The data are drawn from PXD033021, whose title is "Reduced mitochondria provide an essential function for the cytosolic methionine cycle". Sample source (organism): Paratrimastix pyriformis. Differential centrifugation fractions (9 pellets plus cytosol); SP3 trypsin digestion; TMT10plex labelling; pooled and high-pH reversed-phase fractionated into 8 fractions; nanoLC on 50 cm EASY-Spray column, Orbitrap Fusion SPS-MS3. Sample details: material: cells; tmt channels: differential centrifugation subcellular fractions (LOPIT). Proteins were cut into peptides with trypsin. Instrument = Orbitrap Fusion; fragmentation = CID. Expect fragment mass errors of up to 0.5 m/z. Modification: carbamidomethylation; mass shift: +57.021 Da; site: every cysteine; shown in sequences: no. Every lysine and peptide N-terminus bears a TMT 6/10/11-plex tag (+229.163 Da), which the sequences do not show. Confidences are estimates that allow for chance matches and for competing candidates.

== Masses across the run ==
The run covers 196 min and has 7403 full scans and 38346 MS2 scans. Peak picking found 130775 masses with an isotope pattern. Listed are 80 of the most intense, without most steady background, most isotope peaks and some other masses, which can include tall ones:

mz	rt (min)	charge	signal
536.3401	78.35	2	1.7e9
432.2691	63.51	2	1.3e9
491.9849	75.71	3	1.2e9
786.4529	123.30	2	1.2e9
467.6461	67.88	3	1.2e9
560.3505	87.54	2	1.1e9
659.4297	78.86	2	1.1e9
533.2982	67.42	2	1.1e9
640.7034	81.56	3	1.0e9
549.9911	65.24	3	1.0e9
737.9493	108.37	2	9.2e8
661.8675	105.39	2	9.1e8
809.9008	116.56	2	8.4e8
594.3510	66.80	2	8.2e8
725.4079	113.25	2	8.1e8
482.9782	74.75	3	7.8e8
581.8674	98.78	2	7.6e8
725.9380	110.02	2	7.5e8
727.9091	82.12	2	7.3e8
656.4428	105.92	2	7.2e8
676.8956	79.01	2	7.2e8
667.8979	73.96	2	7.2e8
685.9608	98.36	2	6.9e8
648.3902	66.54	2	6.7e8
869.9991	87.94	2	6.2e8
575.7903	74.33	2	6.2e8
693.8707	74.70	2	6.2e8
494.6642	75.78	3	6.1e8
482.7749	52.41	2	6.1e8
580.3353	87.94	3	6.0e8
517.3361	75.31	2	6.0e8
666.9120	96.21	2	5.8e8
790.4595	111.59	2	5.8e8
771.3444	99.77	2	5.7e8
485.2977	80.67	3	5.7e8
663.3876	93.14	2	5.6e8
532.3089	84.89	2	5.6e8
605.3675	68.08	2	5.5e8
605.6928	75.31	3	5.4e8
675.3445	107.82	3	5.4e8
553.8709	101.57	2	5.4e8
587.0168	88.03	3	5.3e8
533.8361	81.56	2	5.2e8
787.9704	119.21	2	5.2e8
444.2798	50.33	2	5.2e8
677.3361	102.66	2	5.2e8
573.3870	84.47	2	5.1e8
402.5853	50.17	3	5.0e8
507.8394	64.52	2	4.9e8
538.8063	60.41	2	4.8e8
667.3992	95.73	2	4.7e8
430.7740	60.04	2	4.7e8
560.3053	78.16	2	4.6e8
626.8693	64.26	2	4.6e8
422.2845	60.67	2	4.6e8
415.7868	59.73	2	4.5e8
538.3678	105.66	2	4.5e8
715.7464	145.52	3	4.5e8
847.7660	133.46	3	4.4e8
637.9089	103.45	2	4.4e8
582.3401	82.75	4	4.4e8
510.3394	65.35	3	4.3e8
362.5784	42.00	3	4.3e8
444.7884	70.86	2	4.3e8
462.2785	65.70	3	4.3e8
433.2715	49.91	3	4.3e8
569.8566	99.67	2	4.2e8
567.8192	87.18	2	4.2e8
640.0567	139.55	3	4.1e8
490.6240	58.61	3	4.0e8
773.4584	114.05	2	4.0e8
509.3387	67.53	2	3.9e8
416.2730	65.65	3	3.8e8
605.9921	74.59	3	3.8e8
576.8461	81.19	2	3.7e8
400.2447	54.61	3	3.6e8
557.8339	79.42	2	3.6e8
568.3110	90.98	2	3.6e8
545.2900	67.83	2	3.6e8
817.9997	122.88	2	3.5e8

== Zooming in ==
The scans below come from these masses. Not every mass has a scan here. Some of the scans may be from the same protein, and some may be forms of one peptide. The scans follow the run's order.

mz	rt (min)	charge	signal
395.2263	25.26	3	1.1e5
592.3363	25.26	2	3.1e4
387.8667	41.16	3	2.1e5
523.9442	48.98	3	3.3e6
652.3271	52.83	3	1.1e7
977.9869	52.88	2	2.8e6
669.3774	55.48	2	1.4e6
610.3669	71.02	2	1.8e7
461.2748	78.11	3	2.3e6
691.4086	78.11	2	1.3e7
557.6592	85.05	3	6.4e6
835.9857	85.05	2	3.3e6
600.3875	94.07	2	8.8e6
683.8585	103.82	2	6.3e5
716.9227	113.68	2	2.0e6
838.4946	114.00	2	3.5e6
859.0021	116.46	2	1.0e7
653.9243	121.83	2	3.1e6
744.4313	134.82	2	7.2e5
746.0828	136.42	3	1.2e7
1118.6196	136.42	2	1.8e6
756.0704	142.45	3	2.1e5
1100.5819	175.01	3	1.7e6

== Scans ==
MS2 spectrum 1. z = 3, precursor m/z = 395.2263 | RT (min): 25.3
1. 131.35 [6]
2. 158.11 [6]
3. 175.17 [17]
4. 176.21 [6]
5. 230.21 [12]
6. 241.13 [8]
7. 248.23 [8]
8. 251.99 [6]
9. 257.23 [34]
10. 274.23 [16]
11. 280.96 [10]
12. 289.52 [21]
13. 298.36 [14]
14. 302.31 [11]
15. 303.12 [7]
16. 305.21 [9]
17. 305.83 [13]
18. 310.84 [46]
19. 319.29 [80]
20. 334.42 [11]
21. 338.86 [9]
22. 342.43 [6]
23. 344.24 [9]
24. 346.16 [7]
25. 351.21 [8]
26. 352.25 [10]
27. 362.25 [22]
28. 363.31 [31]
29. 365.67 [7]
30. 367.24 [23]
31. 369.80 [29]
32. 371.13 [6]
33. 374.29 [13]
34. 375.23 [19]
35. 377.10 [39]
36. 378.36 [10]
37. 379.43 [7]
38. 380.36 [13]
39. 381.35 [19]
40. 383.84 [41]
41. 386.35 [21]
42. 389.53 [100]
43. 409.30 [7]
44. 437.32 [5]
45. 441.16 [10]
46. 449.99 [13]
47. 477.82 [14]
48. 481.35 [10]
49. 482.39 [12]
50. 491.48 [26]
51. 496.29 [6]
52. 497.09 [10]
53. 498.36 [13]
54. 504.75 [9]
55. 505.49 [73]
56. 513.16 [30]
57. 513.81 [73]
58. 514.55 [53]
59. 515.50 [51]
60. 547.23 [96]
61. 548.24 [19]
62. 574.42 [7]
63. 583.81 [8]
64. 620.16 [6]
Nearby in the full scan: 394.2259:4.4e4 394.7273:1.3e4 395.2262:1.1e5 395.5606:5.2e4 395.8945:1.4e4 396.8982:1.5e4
Putative peptide: HNRPFQR
P(correct): 90%
Marked peaks: 175.17 -> y1+, 547.23 -> y4+, 274.23 -> y4++, 352.25 -> y5++, 409.30 -> y6++, 367.24 -> b1+, 481.35 -> b2+, 241.13 -> b2++, 319.29 -> b3++, 505.49 -> b6++, 158.11 -> y1-NH3+, 389.53 -> parent-H2O+++, 548.24 -> y4+ M+1

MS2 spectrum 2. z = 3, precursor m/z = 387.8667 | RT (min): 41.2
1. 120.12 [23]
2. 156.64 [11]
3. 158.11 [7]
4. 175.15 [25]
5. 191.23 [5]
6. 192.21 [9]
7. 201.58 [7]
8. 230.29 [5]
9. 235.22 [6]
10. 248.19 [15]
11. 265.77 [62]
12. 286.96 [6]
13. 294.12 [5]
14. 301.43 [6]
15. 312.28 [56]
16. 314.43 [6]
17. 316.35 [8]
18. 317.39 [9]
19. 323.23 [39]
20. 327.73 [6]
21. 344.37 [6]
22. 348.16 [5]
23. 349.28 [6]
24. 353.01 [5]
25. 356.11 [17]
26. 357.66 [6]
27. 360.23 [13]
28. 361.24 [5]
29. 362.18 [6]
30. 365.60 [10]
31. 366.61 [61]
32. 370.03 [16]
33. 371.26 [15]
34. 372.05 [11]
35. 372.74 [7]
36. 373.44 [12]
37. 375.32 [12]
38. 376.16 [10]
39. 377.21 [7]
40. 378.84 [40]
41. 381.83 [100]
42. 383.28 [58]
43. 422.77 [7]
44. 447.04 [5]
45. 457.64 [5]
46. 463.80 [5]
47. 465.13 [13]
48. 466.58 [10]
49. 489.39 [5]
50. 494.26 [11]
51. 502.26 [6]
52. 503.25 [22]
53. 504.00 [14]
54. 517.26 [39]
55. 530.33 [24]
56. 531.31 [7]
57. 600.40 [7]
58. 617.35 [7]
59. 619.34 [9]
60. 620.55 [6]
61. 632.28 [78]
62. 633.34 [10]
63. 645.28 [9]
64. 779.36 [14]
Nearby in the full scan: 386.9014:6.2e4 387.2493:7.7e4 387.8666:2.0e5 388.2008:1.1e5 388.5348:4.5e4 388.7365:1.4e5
Putative peptide: SAEDFAHR
P(correct): 99%
Marked peaks: 175.15 -> y1+, 312.28 -> y2+, 156.64 -> y2++, 383.28 -> y3+, 192.21 -> y3++, 530.33 -> y4+, 265.77 -> y4++, 645.28 -> y5+, 323.23 -> y5++, 517.26 -> b3+, 632.28 -> b4+, 779.36 -> b5+, 494.26 -> b7++, 158.11 -> y1-NH3+, 378.84 -> y6-H2O++, 360.23 -> a2+, 489.39 -> a3+, 120.12 -> F immonium, 531.31 -> y4+ M+1, 633.34 -> b4+ M+1

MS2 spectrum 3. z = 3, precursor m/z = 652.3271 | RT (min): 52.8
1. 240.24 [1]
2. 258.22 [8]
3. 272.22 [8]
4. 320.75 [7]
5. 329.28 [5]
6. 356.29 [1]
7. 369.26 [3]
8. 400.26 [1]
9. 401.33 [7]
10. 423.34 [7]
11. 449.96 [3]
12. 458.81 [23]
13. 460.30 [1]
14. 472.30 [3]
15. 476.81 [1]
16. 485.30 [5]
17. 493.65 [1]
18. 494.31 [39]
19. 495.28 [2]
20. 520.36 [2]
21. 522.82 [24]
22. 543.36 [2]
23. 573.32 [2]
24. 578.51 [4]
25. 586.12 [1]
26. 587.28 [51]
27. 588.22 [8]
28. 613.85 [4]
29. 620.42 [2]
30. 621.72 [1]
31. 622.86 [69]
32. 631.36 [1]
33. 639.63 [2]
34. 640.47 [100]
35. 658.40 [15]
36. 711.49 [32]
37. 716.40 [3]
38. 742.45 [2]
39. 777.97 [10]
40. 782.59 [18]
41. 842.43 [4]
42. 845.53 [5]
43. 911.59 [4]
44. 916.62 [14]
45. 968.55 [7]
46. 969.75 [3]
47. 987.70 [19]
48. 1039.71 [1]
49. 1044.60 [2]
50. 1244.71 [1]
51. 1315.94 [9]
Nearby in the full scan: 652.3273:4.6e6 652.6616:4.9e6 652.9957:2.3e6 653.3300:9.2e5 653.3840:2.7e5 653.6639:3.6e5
Putative peptide: TEQQEAAGEAAPAAEPR
P(correct): 99%
Marked peaks: 401.33 -> y3+, 472.30 -> y4+, 543.36 -> y5+, 640.47 -> y6+, 320.75 -> y6++, 711.49 -> y7+, 782.59 -> y8+, 911.59 -> y9+, 968.55 -> y10+, 1039.71 -> y11+, 716.40 -> b4+, 845.53 -> b5+, 423.34 -> b5++, 916.62 -> b6+, 458.81 -> b6++, 987.70 -> b7+, 494.31 -> b7++, 1044.60 -> b8+, 522.82 -> b8++, 587.28 -> b9++, 1244.71 -> b10+, 622.86 -> b10++, 1315.94 -> b11+, 658.40 -> b11++, 742.45 -> b13++, 777.97 -> b14++, 842.43 -> b15++, 578.51 -> b9-H2O++, 613.85 -> b10-H2O++

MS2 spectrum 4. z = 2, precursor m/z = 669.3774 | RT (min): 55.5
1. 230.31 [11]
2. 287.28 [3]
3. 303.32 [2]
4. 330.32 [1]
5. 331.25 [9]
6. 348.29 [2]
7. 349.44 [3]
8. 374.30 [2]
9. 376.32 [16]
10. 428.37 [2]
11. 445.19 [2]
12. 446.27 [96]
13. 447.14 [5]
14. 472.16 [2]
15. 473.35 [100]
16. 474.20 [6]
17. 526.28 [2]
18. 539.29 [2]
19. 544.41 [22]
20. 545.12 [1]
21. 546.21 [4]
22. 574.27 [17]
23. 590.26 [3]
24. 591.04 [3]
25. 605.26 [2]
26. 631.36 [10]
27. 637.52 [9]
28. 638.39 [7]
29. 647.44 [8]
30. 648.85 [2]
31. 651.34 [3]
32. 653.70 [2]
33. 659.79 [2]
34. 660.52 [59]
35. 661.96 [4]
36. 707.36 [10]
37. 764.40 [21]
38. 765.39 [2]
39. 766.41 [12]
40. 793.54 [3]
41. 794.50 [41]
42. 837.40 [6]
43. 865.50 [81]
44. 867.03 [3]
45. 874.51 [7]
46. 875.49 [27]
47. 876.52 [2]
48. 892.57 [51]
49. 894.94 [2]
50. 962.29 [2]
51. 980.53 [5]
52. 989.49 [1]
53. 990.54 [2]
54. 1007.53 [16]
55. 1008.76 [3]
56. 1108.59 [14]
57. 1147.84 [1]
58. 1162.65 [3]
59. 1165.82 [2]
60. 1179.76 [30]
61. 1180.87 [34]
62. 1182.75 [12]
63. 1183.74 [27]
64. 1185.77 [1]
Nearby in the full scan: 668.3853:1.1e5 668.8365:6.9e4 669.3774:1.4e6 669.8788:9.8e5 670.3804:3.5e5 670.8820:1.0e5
Putative peptide: TDQGYAPK
P(correct): 99%
Marked peaks: 376.32 -> y1+, 473.35 -> y2+, 544.41 -> y3+, 707.36 -> y4+, 764.40 -> y5+, 892.57 -> y6+, 1007.53 -> y7+, 331.25 -> b1+, 446.27 -> b2+, 574.27 -> b3+, 631.36 -> b4+, 794.50 -> b5+, 865.50 -> b6+, 526.28 -> y3-H2O+, 874.51 -> y6-H2O+, 875.49 -> y6-NH3+, 428.37 -> b2-H2O+, 303.32 -> a1+, 546.21 -> a3+, 766.41 -> a5+, 837.40 -> a6+, 660.52 -> parent-H2O++, 447.14 -> b2+ M+1, 474.20 -> y2+ M+1, 765.39 -> y5+ M+1, 876.52 -> y6-NH3+ M+1

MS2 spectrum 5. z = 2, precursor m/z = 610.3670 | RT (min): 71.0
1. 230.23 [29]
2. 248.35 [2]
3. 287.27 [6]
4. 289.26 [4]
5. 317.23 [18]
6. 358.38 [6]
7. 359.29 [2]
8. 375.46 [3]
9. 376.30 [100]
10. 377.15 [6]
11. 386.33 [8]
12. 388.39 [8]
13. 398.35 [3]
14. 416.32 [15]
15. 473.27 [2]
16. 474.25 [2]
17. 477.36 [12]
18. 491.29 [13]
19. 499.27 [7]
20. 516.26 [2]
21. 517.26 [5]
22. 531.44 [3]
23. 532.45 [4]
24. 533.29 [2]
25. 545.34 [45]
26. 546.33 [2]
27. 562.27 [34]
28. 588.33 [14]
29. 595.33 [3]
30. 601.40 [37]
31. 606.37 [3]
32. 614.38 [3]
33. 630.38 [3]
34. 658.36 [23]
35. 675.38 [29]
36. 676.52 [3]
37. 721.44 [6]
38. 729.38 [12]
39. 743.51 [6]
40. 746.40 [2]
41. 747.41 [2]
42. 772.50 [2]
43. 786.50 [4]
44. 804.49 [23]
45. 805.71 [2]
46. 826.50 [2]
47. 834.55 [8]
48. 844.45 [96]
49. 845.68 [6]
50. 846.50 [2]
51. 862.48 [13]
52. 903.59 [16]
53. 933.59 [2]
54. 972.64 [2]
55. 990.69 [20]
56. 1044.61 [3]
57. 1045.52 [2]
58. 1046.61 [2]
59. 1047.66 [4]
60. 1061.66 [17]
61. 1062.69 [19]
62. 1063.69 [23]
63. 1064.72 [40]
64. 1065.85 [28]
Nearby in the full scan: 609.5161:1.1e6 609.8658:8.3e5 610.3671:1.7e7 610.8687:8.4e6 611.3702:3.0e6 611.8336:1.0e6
Putative peptide: SVEIADK
P(correct): 99%
Marked peaks: 376.30 -> y1+, 491.29 -> y2+, 562.27 -> y3+, 675.38 -> y4+, 804.49 -> y5+, 903.59 -> y6+, 317.23 -> b1+, 416.32 -> b2+, 545.34 -> b3+, 658.36 -> b4+, 729.38 -> b5+, 844.45 -> b6+, 473.27 -> y2-H2O+, 786.50 -> y5-H2O+, 398.35 -> b2-H2O+, 826.50 -> b6-H2O+, 289.26 -> a1+, 388.39 -> a2+, 517.26 -> a3+, 630.38 -> a4+, 601.40 -> parent-H2O++, 377.15 -> y1+ M+1, 546.33 -> b3+ M+1, 676.52 -> y4+ M+1

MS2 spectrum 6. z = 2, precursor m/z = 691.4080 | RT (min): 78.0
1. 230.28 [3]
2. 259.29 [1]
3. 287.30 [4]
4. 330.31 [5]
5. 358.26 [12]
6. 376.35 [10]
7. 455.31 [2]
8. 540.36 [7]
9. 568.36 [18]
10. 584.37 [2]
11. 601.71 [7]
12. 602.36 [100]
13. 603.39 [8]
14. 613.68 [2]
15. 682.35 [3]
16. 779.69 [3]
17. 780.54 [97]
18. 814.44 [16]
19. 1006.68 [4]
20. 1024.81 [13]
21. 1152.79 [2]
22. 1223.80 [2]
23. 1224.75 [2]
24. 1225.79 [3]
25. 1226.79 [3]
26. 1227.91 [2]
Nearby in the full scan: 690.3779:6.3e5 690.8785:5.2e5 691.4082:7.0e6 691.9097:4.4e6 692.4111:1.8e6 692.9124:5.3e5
Putative peptide: GAPIPDPEK
P(correct): 99%
Marked peaks: 376.35 -> y1+, 602.36 -> y3+, 814.44 -> y5+, 1024.81 -> y7+, 287.30 -> b1+, 358.26 -> b2+, 455.31 -> b3+, 568.36 -> b4+, 780.54 -> b6+, 584.37 -> y3-H2O+, 259.29 -> a1+, 330.31 -> a2+, 540.36 -> a4+, 682.35 -> parent-H2O++, 603.39 -> y3+ M+1

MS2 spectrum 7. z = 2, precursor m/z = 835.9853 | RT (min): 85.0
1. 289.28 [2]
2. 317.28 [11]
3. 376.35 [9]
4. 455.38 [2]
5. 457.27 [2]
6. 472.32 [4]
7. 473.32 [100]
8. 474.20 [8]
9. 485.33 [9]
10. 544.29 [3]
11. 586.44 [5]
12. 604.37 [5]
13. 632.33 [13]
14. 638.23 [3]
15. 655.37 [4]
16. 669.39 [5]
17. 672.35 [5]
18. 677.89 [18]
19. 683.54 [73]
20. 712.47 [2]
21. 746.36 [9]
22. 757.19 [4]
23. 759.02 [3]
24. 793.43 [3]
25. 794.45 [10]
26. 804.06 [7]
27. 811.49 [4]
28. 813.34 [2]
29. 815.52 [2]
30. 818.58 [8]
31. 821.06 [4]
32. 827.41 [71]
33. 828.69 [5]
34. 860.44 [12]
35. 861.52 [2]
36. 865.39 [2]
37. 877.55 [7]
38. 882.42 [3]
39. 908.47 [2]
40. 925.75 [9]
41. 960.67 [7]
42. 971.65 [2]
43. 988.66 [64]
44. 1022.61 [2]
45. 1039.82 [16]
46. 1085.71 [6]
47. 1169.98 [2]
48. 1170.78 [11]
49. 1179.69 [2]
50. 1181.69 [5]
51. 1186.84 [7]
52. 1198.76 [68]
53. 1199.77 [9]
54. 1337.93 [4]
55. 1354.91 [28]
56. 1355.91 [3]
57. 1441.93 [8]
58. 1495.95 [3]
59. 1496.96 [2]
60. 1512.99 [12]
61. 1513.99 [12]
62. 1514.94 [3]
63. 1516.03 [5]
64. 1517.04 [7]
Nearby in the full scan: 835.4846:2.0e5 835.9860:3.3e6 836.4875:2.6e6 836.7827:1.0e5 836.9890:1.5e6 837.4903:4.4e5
Putative peptide: SPAFNNQPLPK
P(correct): 99%
Marked peaks: 376.35 -> y1+, 473.32 -> y2+, 586.44 -> y3+, 683.54 -> y4+, 811.49 -> y5+, 925.75 -> y6+, 1039.82 -> y7+, 1186.84 -> y8+, 1354.91 -> y10+, 677.89 -> y10++, 317.28 -> b1+, 485.33 -> b3+, 632.33 -> b4+, 746.36 -> b5+, 860.44 -> b6+, 988.66 -> b7+, 1085.71 -> b8+, 1198.76 -> b9+, 455.38 -> y2-H2O+, 794.45 -> y5-NH3+, 1022.61 -> y7-NH3+, 1337.93 -> y10-NH3+, 971.65 -> b7-NH3+, 1181.69 -> b9-NH3+, 289.28 -> a1+, 457.27 -> a3+, 604.37 -> a4+, 960.67 -> a7+, 1170.78 -> a9+, 827.41 -> parent-H2O++, 474.20 -> y2+ M+1, 861.52 -> b6+ M+1, 1199.77 -> b9+ M+1, 1355.91 -> y10+ M+1

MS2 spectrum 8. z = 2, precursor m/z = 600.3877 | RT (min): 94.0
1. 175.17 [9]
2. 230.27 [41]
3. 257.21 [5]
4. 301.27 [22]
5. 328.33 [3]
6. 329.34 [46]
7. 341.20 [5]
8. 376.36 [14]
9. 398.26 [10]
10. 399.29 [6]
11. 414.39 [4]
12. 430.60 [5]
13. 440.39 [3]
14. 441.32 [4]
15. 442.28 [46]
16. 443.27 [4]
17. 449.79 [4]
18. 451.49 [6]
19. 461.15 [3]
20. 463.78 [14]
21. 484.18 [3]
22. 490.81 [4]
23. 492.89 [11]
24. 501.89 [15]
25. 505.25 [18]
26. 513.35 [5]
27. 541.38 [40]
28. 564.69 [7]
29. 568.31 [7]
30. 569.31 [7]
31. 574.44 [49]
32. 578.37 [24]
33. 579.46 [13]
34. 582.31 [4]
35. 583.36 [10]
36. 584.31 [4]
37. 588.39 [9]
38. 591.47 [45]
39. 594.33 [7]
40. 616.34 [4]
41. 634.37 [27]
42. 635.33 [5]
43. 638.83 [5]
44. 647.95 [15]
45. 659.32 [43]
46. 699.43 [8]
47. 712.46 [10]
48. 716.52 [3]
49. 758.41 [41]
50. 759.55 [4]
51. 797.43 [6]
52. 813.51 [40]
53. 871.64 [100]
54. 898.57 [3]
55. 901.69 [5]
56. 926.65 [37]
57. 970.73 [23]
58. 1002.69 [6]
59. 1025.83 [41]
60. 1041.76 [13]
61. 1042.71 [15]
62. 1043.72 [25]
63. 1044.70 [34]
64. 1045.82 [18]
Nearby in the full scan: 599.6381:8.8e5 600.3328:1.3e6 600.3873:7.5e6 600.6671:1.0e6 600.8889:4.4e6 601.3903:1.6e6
Putative peptide: VLVGTNLVR
P(correct): 99%
Marked peaks: 175.17 -> y1+, 659.32 -> y6+, 758.41 -> y7+, 871.64 -> y8+, 329.34 -> b1+, 442.28 -> b2+, 541.38 -> b3+, 699.43 -> b5+, 813.51 -> b6+, 926.65 -> b7+, 1025.83 -> b8+, 257.21 -> y2-NH3+, 301.27 -> a1+, 414.39 -> a2+, 513.35 -> a3+, 898.57 -> a7+, 591.47 -> parent-H2O++, 443.27 -> b2+ M+1, 759.55 -> y7+ M+1

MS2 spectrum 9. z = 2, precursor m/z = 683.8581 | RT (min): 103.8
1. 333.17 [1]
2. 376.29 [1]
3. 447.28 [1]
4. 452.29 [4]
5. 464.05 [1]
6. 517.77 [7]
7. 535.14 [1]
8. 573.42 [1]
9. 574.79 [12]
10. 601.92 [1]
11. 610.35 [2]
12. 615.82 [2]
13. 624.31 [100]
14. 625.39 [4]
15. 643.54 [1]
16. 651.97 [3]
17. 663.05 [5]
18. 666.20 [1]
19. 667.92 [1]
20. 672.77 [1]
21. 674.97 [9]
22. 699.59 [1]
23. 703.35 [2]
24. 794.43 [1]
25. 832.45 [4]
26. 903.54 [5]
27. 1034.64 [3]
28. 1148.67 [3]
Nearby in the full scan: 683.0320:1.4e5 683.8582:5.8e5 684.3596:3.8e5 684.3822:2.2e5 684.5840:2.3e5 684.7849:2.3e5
Putative peptide: TSATLEAMNVT
P(correct): 99%
Marked peaks: 333.17 -> y3+, 832.45 -> b6+, 903.54 -> b7+, 1034.64 -> b8+, 1148.67 -> b9+, 674.97 -> parent-H2O++

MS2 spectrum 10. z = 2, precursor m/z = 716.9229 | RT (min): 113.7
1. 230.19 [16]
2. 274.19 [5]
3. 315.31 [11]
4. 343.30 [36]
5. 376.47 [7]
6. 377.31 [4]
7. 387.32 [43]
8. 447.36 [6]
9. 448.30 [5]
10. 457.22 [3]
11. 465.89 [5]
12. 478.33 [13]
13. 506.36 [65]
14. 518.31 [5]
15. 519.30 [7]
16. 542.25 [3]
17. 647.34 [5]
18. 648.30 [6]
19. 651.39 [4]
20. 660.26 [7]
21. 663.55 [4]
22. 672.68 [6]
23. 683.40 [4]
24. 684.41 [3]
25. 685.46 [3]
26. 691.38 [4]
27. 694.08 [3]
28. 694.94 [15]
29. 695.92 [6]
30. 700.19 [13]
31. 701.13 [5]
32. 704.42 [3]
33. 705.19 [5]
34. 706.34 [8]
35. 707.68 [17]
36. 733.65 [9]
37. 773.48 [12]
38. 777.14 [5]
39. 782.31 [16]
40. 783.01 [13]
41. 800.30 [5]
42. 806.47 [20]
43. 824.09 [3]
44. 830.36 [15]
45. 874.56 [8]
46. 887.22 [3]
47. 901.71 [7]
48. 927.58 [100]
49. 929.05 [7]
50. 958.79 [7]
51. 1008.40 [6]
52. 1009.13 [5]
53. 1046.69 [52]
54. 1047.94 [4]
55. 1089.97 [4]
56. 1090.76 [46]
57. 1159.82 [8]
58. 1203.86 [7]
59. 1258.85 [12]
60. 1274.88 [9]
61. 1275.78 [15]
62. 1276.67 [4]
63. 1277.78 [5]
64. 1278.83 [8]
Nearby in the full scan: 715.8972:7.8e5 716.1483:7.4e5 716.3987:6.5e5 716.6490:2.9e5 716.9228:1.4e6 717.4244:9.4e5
Putative peptide: LYPGITGDLVR
P(correct): 99%
Marked peaks: 274.19 -> y2+, 387.32 -> y3+, 830.36 -> y8+, 927.58 -> y9+, 1090.76 -> y10+, 343.30 -> b1+, 506.36 -> b2+, 874.56 -> b6+, 1046.69 -> b8+, 1159.82 -> b9+, 1258.85 -> b10+, 542.25 -> y5-NH3+, 315.31 -> a1+, 478.33 -> a2+, 773.48 -> y7+ or b5+

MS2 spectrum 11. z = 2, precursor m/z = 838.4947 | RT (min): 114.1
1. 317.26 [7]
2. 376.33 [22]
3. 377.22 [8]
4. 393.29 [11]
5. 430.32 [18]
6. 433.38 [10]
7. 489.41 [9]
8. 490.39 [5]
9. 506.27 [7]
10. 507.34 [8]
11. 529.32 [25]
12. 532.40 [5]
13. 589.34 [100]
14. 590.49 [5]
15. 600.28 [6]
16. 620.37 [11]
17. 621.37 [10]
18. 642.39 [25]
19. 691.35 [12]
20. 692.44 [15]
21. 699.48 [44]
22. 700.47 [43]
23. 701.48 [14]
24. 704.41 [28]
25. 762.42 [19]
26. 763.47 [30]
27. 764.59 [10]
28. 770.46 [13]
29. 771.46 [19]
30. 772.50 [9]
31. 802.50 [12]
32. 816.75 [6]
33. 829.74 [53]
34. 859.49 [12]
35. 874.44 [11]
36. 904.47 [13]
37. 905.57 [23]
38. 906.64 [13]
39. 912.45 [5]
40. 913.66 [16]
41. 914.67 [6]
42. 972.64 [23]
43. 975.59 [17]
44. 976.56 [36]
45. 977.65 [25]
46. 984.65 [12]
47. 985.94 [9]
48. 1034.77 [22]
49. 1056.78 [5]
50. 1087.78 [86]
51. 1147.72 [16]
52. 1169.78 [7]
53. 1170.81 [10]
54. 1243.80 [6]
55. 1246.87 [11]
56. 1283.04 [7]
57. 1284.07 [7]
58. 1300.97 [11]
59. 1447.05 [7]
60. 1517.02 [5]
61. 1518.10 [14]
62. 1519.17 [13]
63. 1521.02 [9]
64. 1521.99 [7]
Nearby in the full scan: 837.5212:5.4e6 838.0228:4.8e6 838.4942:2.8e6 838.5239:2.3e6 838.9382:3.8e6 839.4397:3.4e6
Putative peptide: SIVICGLN[Deamidated]GVGK
P(correct): 99%
Marked peaks: 376.33 -> y1+, 433.38 -> y2+, 532.40 -> y3+, 589.34 -> y4+, 704.41 -> y5+, 874.44 -> y7+, 1034.77 -> y8+, 1147.72 -> y9+, 1246.87 -> y10+, 317.26 -> b1+, 430.32 -> b2+, 529.32 -> b3+, 642.39 -> b4+, 802.50 -> b5+, 859.49 -> b6+, 972.64 -> b7+, 1087.78 -> b8+, 1243.80 -> b10+, 1300.97 -> b11+, 829.74 -> parent-H2O++, 590.49 -> y4+ M+1

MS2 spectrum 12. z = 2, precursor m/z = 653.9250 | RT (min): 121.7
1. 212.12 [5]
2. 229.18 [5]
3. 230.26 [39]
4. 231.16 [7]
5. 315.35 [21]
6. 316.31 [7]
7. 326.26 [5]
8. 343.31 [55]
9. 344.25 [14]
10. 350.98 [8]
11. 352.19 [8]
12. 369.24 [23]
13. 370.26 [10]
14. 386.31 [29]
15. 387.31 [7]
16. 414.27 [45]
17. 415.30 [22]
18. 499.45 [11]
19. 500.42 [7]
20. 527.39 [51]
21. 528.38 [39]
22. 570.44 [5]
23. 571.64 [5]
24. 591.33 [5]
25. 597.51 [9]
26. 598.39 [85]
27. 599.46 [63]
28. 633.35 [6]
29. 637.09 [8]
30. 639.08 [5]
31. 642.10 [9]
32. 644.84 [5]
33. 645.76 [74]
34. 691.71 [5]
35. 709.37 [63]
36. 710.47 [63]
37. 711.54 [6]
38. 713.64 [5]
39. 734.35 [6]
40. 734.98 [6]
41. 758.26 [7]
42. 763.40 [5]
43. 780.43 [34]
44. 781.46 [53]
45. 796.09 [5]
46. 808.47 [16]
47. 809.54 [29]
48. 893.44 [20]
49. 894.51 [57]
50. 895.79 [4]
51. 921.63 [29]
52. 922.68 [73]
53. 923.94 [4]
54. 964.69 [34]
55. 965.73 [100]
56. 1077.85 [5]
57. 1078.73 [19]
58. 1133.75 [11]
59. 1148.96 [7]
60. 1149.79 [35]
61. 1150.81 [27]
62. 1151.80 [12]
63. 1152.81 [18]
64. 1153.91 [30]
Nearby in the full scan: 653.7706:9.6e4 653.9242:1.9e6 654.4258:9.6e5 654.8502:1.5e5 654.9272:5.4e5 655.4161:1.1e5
Putative peptide: LALAPLLPNR
P(correct): 90%
Marked peaks: 709.37 -> y6+, 780.43 -> y7+, 893.44 -> y8+, 964.69 -> y9+, 343.31 -> b1+, 414.27 -> b2+, 527.39 -> b3+, 598.39 -> b4+, 808.47 -> b6+, 921.63 -> b7+, 369.24 -> y3-NH3+, 763.40 -> y7-NH3+, 315.35 -> a1+, 570.44 -> a4+, 386.31 -> a2+ or y3+, 499.45 -> a3+ or y4+, 644.84 -> parent-H2O++

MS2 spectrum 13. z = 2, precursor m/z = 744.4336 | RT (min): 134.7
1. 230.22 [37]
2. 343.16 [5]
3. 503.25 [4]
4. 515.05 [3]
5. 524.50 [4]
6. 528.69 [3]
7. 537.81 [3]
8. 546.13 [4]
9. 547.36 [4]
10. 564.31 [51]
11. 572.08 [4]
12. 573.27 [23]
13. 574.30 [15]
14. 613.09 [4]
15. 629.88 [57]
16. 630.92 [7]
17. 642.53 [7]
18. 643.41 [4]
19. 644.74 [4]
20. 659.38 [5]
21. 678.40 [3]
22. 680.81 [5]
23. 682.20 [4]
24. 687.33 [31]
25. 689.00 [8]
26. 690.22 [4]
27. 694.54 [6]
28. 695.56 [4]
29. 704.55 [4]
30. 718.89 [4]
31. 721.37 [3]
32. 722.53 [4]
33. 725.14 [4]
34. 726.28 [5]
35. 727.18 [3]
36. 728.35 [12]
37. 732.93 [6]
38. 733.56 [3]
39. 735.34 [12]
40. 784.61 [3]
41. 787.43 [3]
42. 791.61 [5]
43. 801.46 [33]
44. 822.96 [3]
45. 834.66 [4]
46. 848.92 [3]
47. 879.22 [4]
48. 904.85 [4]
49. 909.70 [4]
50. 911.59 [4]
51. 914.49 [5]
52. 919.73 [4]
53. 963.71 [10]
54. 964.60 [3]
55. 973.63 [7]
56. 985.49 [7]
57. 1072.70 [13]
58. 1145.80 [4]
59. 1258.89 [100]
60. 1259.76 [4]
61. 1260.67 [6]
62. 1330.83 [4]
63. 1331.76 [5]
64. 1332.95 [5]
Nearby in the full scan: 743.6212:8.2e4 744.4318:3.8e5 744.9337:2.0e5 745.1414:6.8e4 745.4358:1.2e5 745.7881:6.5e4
Putative peptide: WSALPPLTFAR
P(correct): 60%
Alternative assignments: other (40%)
Marked peaks: 801.46 -> y7+, 914.49 -> y8+, 985.49 -> y9+, 1072.70 -> y10+, 503.25 -> b2+, 574.30 -> b3+, 687.33 -> b4+, 659.38 -> a4+, 735.34 -> parent-H2O++

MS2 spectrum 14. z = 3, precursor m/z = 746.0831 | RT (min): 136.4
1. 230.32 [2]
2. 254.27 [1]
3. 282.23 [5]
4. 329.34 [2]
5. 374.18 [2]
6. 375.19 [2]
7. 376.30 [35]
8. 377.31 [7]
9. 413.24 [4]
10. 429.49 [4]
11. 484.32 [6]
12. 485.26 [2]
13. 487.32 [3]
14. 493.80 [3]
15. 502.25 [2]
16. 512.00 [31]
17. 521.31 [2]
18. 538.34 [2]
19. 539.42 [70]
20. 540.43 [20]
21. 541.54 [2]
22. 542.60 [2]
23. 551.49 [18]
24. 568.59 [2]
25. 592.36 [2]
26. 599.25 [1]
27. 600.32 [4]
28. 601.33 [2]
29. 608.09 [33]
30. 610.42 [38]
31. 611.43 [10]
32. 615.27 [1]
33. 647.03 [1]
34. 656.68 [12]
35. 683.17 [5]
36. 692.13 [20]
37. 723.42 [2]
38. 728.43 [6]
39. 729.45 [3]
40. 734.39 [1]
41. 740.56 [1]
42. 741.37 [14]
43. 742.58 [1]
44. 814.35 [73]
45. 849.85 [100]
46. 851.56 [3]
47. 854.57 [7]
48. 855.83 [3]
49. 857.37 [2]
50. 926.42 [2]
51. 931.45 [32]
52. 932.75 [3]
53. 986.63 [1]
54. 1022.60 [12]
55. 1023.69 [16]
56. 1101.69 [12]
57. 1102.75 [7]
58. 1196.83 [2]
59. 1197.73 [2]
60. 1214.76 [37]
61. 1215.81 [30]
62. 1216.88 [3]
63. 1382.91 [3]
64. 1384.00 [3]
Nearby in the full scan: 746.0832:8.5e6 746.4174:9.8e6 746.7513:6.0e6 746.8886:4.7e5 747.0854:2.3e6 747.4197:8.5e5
Putative peptide: VSALQEEDLPAIMAYK
P(correct): 99%
Marked peaks: 376.30 -> y1+, 539.42 -> y2+, 610.42 -> y3+, 741.37 -> y4+, 854.57 -> y5+, 1022.60 -> y7+, 512.00 -> y7++, 329.34 -> b1+, 487.32 -> b3+, 600.32 -> b4+, 728.43 -> b5+, 1101.69 -> b8+, 551.49 -> b8++, 1214.76 -> b9+, 608.09 -> b9++, 656.68 -> b10++, 1382.91 -> b11+, 692.13 -> b11++, 814.35 -> b13++, 849.85 -> b14++, 931.45 -> b15++, 521.31 -> y2-H2O+, 723.42 -> y4-H2O+, 1197.73 -> b9-NH3+, 377.31 -> y1+ M+1, 540.43 -> y2+ M+1, 601.33 -> b4+ M+1, 611.43 -> y3+ M+1, 729.45 -> b5+ M+1, 1102.75 -> b8+ M+1, 1215.81 -> b9+ M+1, 1384.00 -> b11+ M+1

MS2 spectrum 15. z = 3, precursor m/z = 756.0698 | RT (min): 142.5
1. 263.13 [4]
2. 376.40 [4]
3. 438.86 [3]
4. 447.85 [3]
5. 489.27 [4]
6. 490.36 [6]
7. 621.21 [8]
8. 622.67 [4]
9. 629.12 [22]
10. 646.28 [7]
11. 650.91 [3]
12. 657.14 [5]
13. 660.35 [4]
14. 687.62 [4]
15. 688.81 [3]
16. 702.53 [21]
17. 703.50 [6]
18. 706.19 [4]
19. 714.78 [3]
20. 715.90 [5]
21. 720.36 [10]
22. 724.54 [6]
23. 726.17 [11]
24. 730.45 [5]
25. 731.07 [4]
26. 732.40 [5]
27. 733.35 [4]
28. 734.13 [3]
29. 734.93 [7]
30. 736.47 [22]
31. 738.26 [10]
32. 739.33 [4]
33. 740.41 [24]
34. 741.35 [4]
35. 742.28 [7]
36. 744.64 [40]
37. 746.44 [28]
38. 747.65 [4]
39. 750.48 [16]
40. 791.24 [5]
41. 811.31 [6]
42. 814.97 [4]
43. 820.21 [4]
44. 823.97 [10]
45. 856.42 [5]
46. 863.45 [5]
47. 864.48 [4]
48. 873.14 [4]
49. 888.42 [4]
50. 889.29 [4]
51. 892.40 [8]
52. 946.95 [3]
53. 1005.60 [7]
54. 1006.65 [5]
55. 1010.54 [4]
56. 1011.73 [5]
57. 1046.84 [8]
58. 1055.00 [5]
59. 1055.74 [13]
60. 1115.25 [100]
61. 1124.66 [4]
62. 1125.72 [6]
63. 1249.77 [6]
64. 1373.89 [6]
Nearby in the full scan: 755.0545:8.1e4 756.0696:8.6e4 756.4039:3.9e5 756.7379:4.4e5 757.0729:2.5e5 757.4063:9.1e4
Putative peptide: DSVDFVLHNFIEMNK
P(correct): 99%
Marked peaks: 376.40 -> y1+, 490.36 -> y2+, 621.21 -> y3+, 750.48 -> y4+, 863.45 -> y5+, 1010.54 -> y6+, 646.28 -> b4+, 892.40 -> b6+, 1005.60 -> b7+, 629.12 -> b9++, 702.53 -> b10++, 732.40 -> y4-H2O+, 1006.65 -> b7+ M+1

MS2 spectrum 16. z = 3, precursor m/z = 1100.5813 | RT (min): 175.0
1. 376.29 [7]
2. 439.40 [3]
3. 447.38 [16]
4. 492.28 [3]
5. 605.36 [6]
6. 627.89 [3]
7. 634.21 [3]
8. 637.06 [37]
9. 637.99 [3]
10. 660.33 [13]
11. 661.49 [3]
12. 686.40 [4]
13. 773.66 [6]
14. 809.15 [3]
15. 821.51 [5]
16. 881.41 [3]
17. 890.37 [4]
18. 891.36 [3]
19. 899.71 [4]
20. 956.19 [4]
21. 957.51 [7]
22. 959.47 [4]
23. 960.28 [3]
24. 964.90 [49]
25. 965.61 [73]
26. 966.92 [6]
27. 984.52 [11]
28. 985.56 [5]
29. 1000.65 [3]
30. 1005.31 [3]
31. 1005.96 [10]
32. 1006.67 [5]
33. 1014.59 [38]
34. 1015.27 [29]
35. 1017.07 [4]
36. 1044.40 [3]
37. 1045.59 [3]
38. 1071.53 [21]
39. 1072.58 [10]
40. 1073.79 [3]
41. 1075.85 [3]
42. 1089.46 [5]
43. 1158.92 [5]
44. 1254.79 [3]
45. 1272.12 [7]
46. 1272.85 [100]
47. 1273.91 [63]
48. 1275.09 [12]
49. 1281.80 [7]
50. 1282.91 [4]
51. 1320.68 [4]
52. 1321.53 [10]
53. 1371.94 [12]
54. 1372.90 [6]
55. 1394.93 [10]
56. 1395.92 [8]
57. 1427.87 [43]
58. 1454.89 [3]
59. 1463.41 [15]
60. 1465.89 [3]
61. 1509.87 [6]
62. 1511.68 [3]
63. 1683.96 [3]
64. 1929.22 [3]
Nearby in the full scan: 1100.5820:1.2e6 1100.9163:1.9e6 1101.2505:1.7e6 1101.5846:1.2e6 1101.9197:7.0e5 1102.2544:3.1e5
Putative peptide: YVISEYSPLLDSSNMVPTDWLNVAK
P(correct): 99%
Marked peaks: 376.29 -> y1+, 447.38 -> y2+, 660.33 -> y4+, 773.66 -> y5+, 959.47 -> y6+, 1272.85 -> y9+, 637.06 -> y9++, 1371.94 -> y10+, 809.15 -> y12++, 1158.92 -> y19++, 492.28 -> b2+, 605.36 -> b3+, 821.51 -> b5+, 984.52 -> b6+, 1071.53 -> b7+, 1281.80 -> b9+, 1394.93 -> b10+, 1509.87 -> b11+, 1683.96 -> b13+, 899.71 -> b14++, 964.90 -> b15++, 1014.59 -> b16++, 1320.68 -> b21++, 1254.79 -> y9-H2O+, 956.19 -> b15-H2O++, 1005.96 -> b16-H2O++ or b16-NH3++, 661.49 -> y4+ M+1, 960.28 -> y6+ M+1, 985.56 -> b6+ M+1, 1072.58 -> b7+ M+1, 1273.91 -> y9+ M+1, 1282.91 -> b9+ M+1, 1372.90 -> y10+ M+1, 1395.92 -> b10+ M+1

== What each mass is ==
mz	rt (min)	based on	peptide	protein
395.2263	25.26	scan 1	HNRPFQR	Uncharacterized protein (A0ABQ8UX13)
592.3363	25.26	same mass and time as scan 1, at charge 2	HNRPFQR	Uncharacterized protein (A0ABQ8UX13)
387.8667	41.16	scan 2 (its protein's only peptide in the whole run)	SAEDFAHR	Piwi-like protein (A0ABQ8UHL6) (rests on one peptide)
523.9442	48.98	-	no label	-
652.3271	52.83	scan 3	TEQQEAAGEAAPAAEPR	Vacuolar protein sorting-associated protein 35 (A0ABQ8U1U7)
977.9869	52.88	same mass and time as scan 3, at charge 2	TEQQEAAGEAAPAAEPR	Vacuolar protein sorting-associated protein 35 (A0ABQ8U1U7)
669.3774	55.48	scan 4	TDQGYAPK	asparaginase (A0ABQ8UUV0)
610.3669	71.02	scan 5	SVEIADK	Vacuolar protein sorting-associated protein 35 (A0ABQ8U1U7)
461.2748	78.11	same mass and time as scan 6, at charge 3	GAPIPDPEK	Vacuolar protein sorting-associated protein 35 (A0ABQ8U1U7)
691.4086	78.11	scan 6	GAPIPDPEK	Vacuolar protein sorting-associated protein 35 (A0ABQ8U1U7)
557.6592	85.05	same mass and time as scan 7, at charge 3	SPAFNNQPLPK	asparaginase (A0ABQ8UUV0)
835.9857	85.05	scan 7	SPAFNNQPLPK	asparaginase (A0ABQ8UUV0)
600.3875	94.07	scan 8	VLVGTNLVR	Vacuolar protein sorting-associated protein 35 (A0ABQ8U1U7)
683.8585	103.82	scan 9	TSATLEAMNVT	Vacuolar protein sorting-associated protein 35 (A0ABQ8U1U7)
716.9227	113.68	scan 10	LYPGITGDLVR	asparaginase (A0ABQ8UUV0)
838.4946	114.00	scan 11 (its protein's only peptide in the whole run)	SIVICGLN[Deamidated]GVGK	Tubulin binding cofactor C (A0ABQ8UVC7) (rests on one peptide)
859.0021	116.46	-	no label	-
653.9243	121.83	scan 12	LALAPLLPNR	Uncharacterized protein (A0ABQ8UX13)
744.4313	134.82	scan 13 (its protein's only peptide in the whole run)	WSALPPLTFAR (uncertain)	Uncharacterized protein (A0ABQ8UKM1), if the peptide is right (rests on one peptide)
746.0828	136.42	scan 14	VSALQEEDLPAIMAYK	Vacuolar protein sorting-associated protein 35 (A0ABQ8U1U7)
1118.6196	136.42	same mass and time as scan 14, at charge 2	VSALQEEDLPAIMAYK	Vacuolar protein sorting-associated protein 35 (A0ABQ8U1U7)
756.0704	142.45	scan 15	DSVDFVLHNFIEMNK	Vacuolar protein sorting-associated protein 35 (A0ABQ8U1U7)
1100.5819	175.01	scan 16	YVISEYSPLLDSSNMVPTDWLNVAK	asparaginase (A0ABQ8UUV0)

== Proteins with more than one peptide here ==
- Scans 1 and 12: 2 peptides of Uncharacterized protein (PAPYR_909, A0ABQ8UX13). These scans cover residues 331-340 and 486-492 of its 1483 residues.
- Scans 3, 5, 6, 8, 9, 14 and 15: 7 peptides of Vacuolar protein sorting-associated protein 35 (PAPYR_12477, A0ABQ8U1U7). These scans cover residues 190-204, 230-238, 388-398, 473-481, 572-588, 738-744 and 789-804 of its 834 residues.
- Scans 4, 7, 10 and 16: 4 peptides of asparaginase (PAPYR_932, A0ABQ8UUV0). These scans cover residues 51-58, 69-104 and 249-259 of its 386 residues.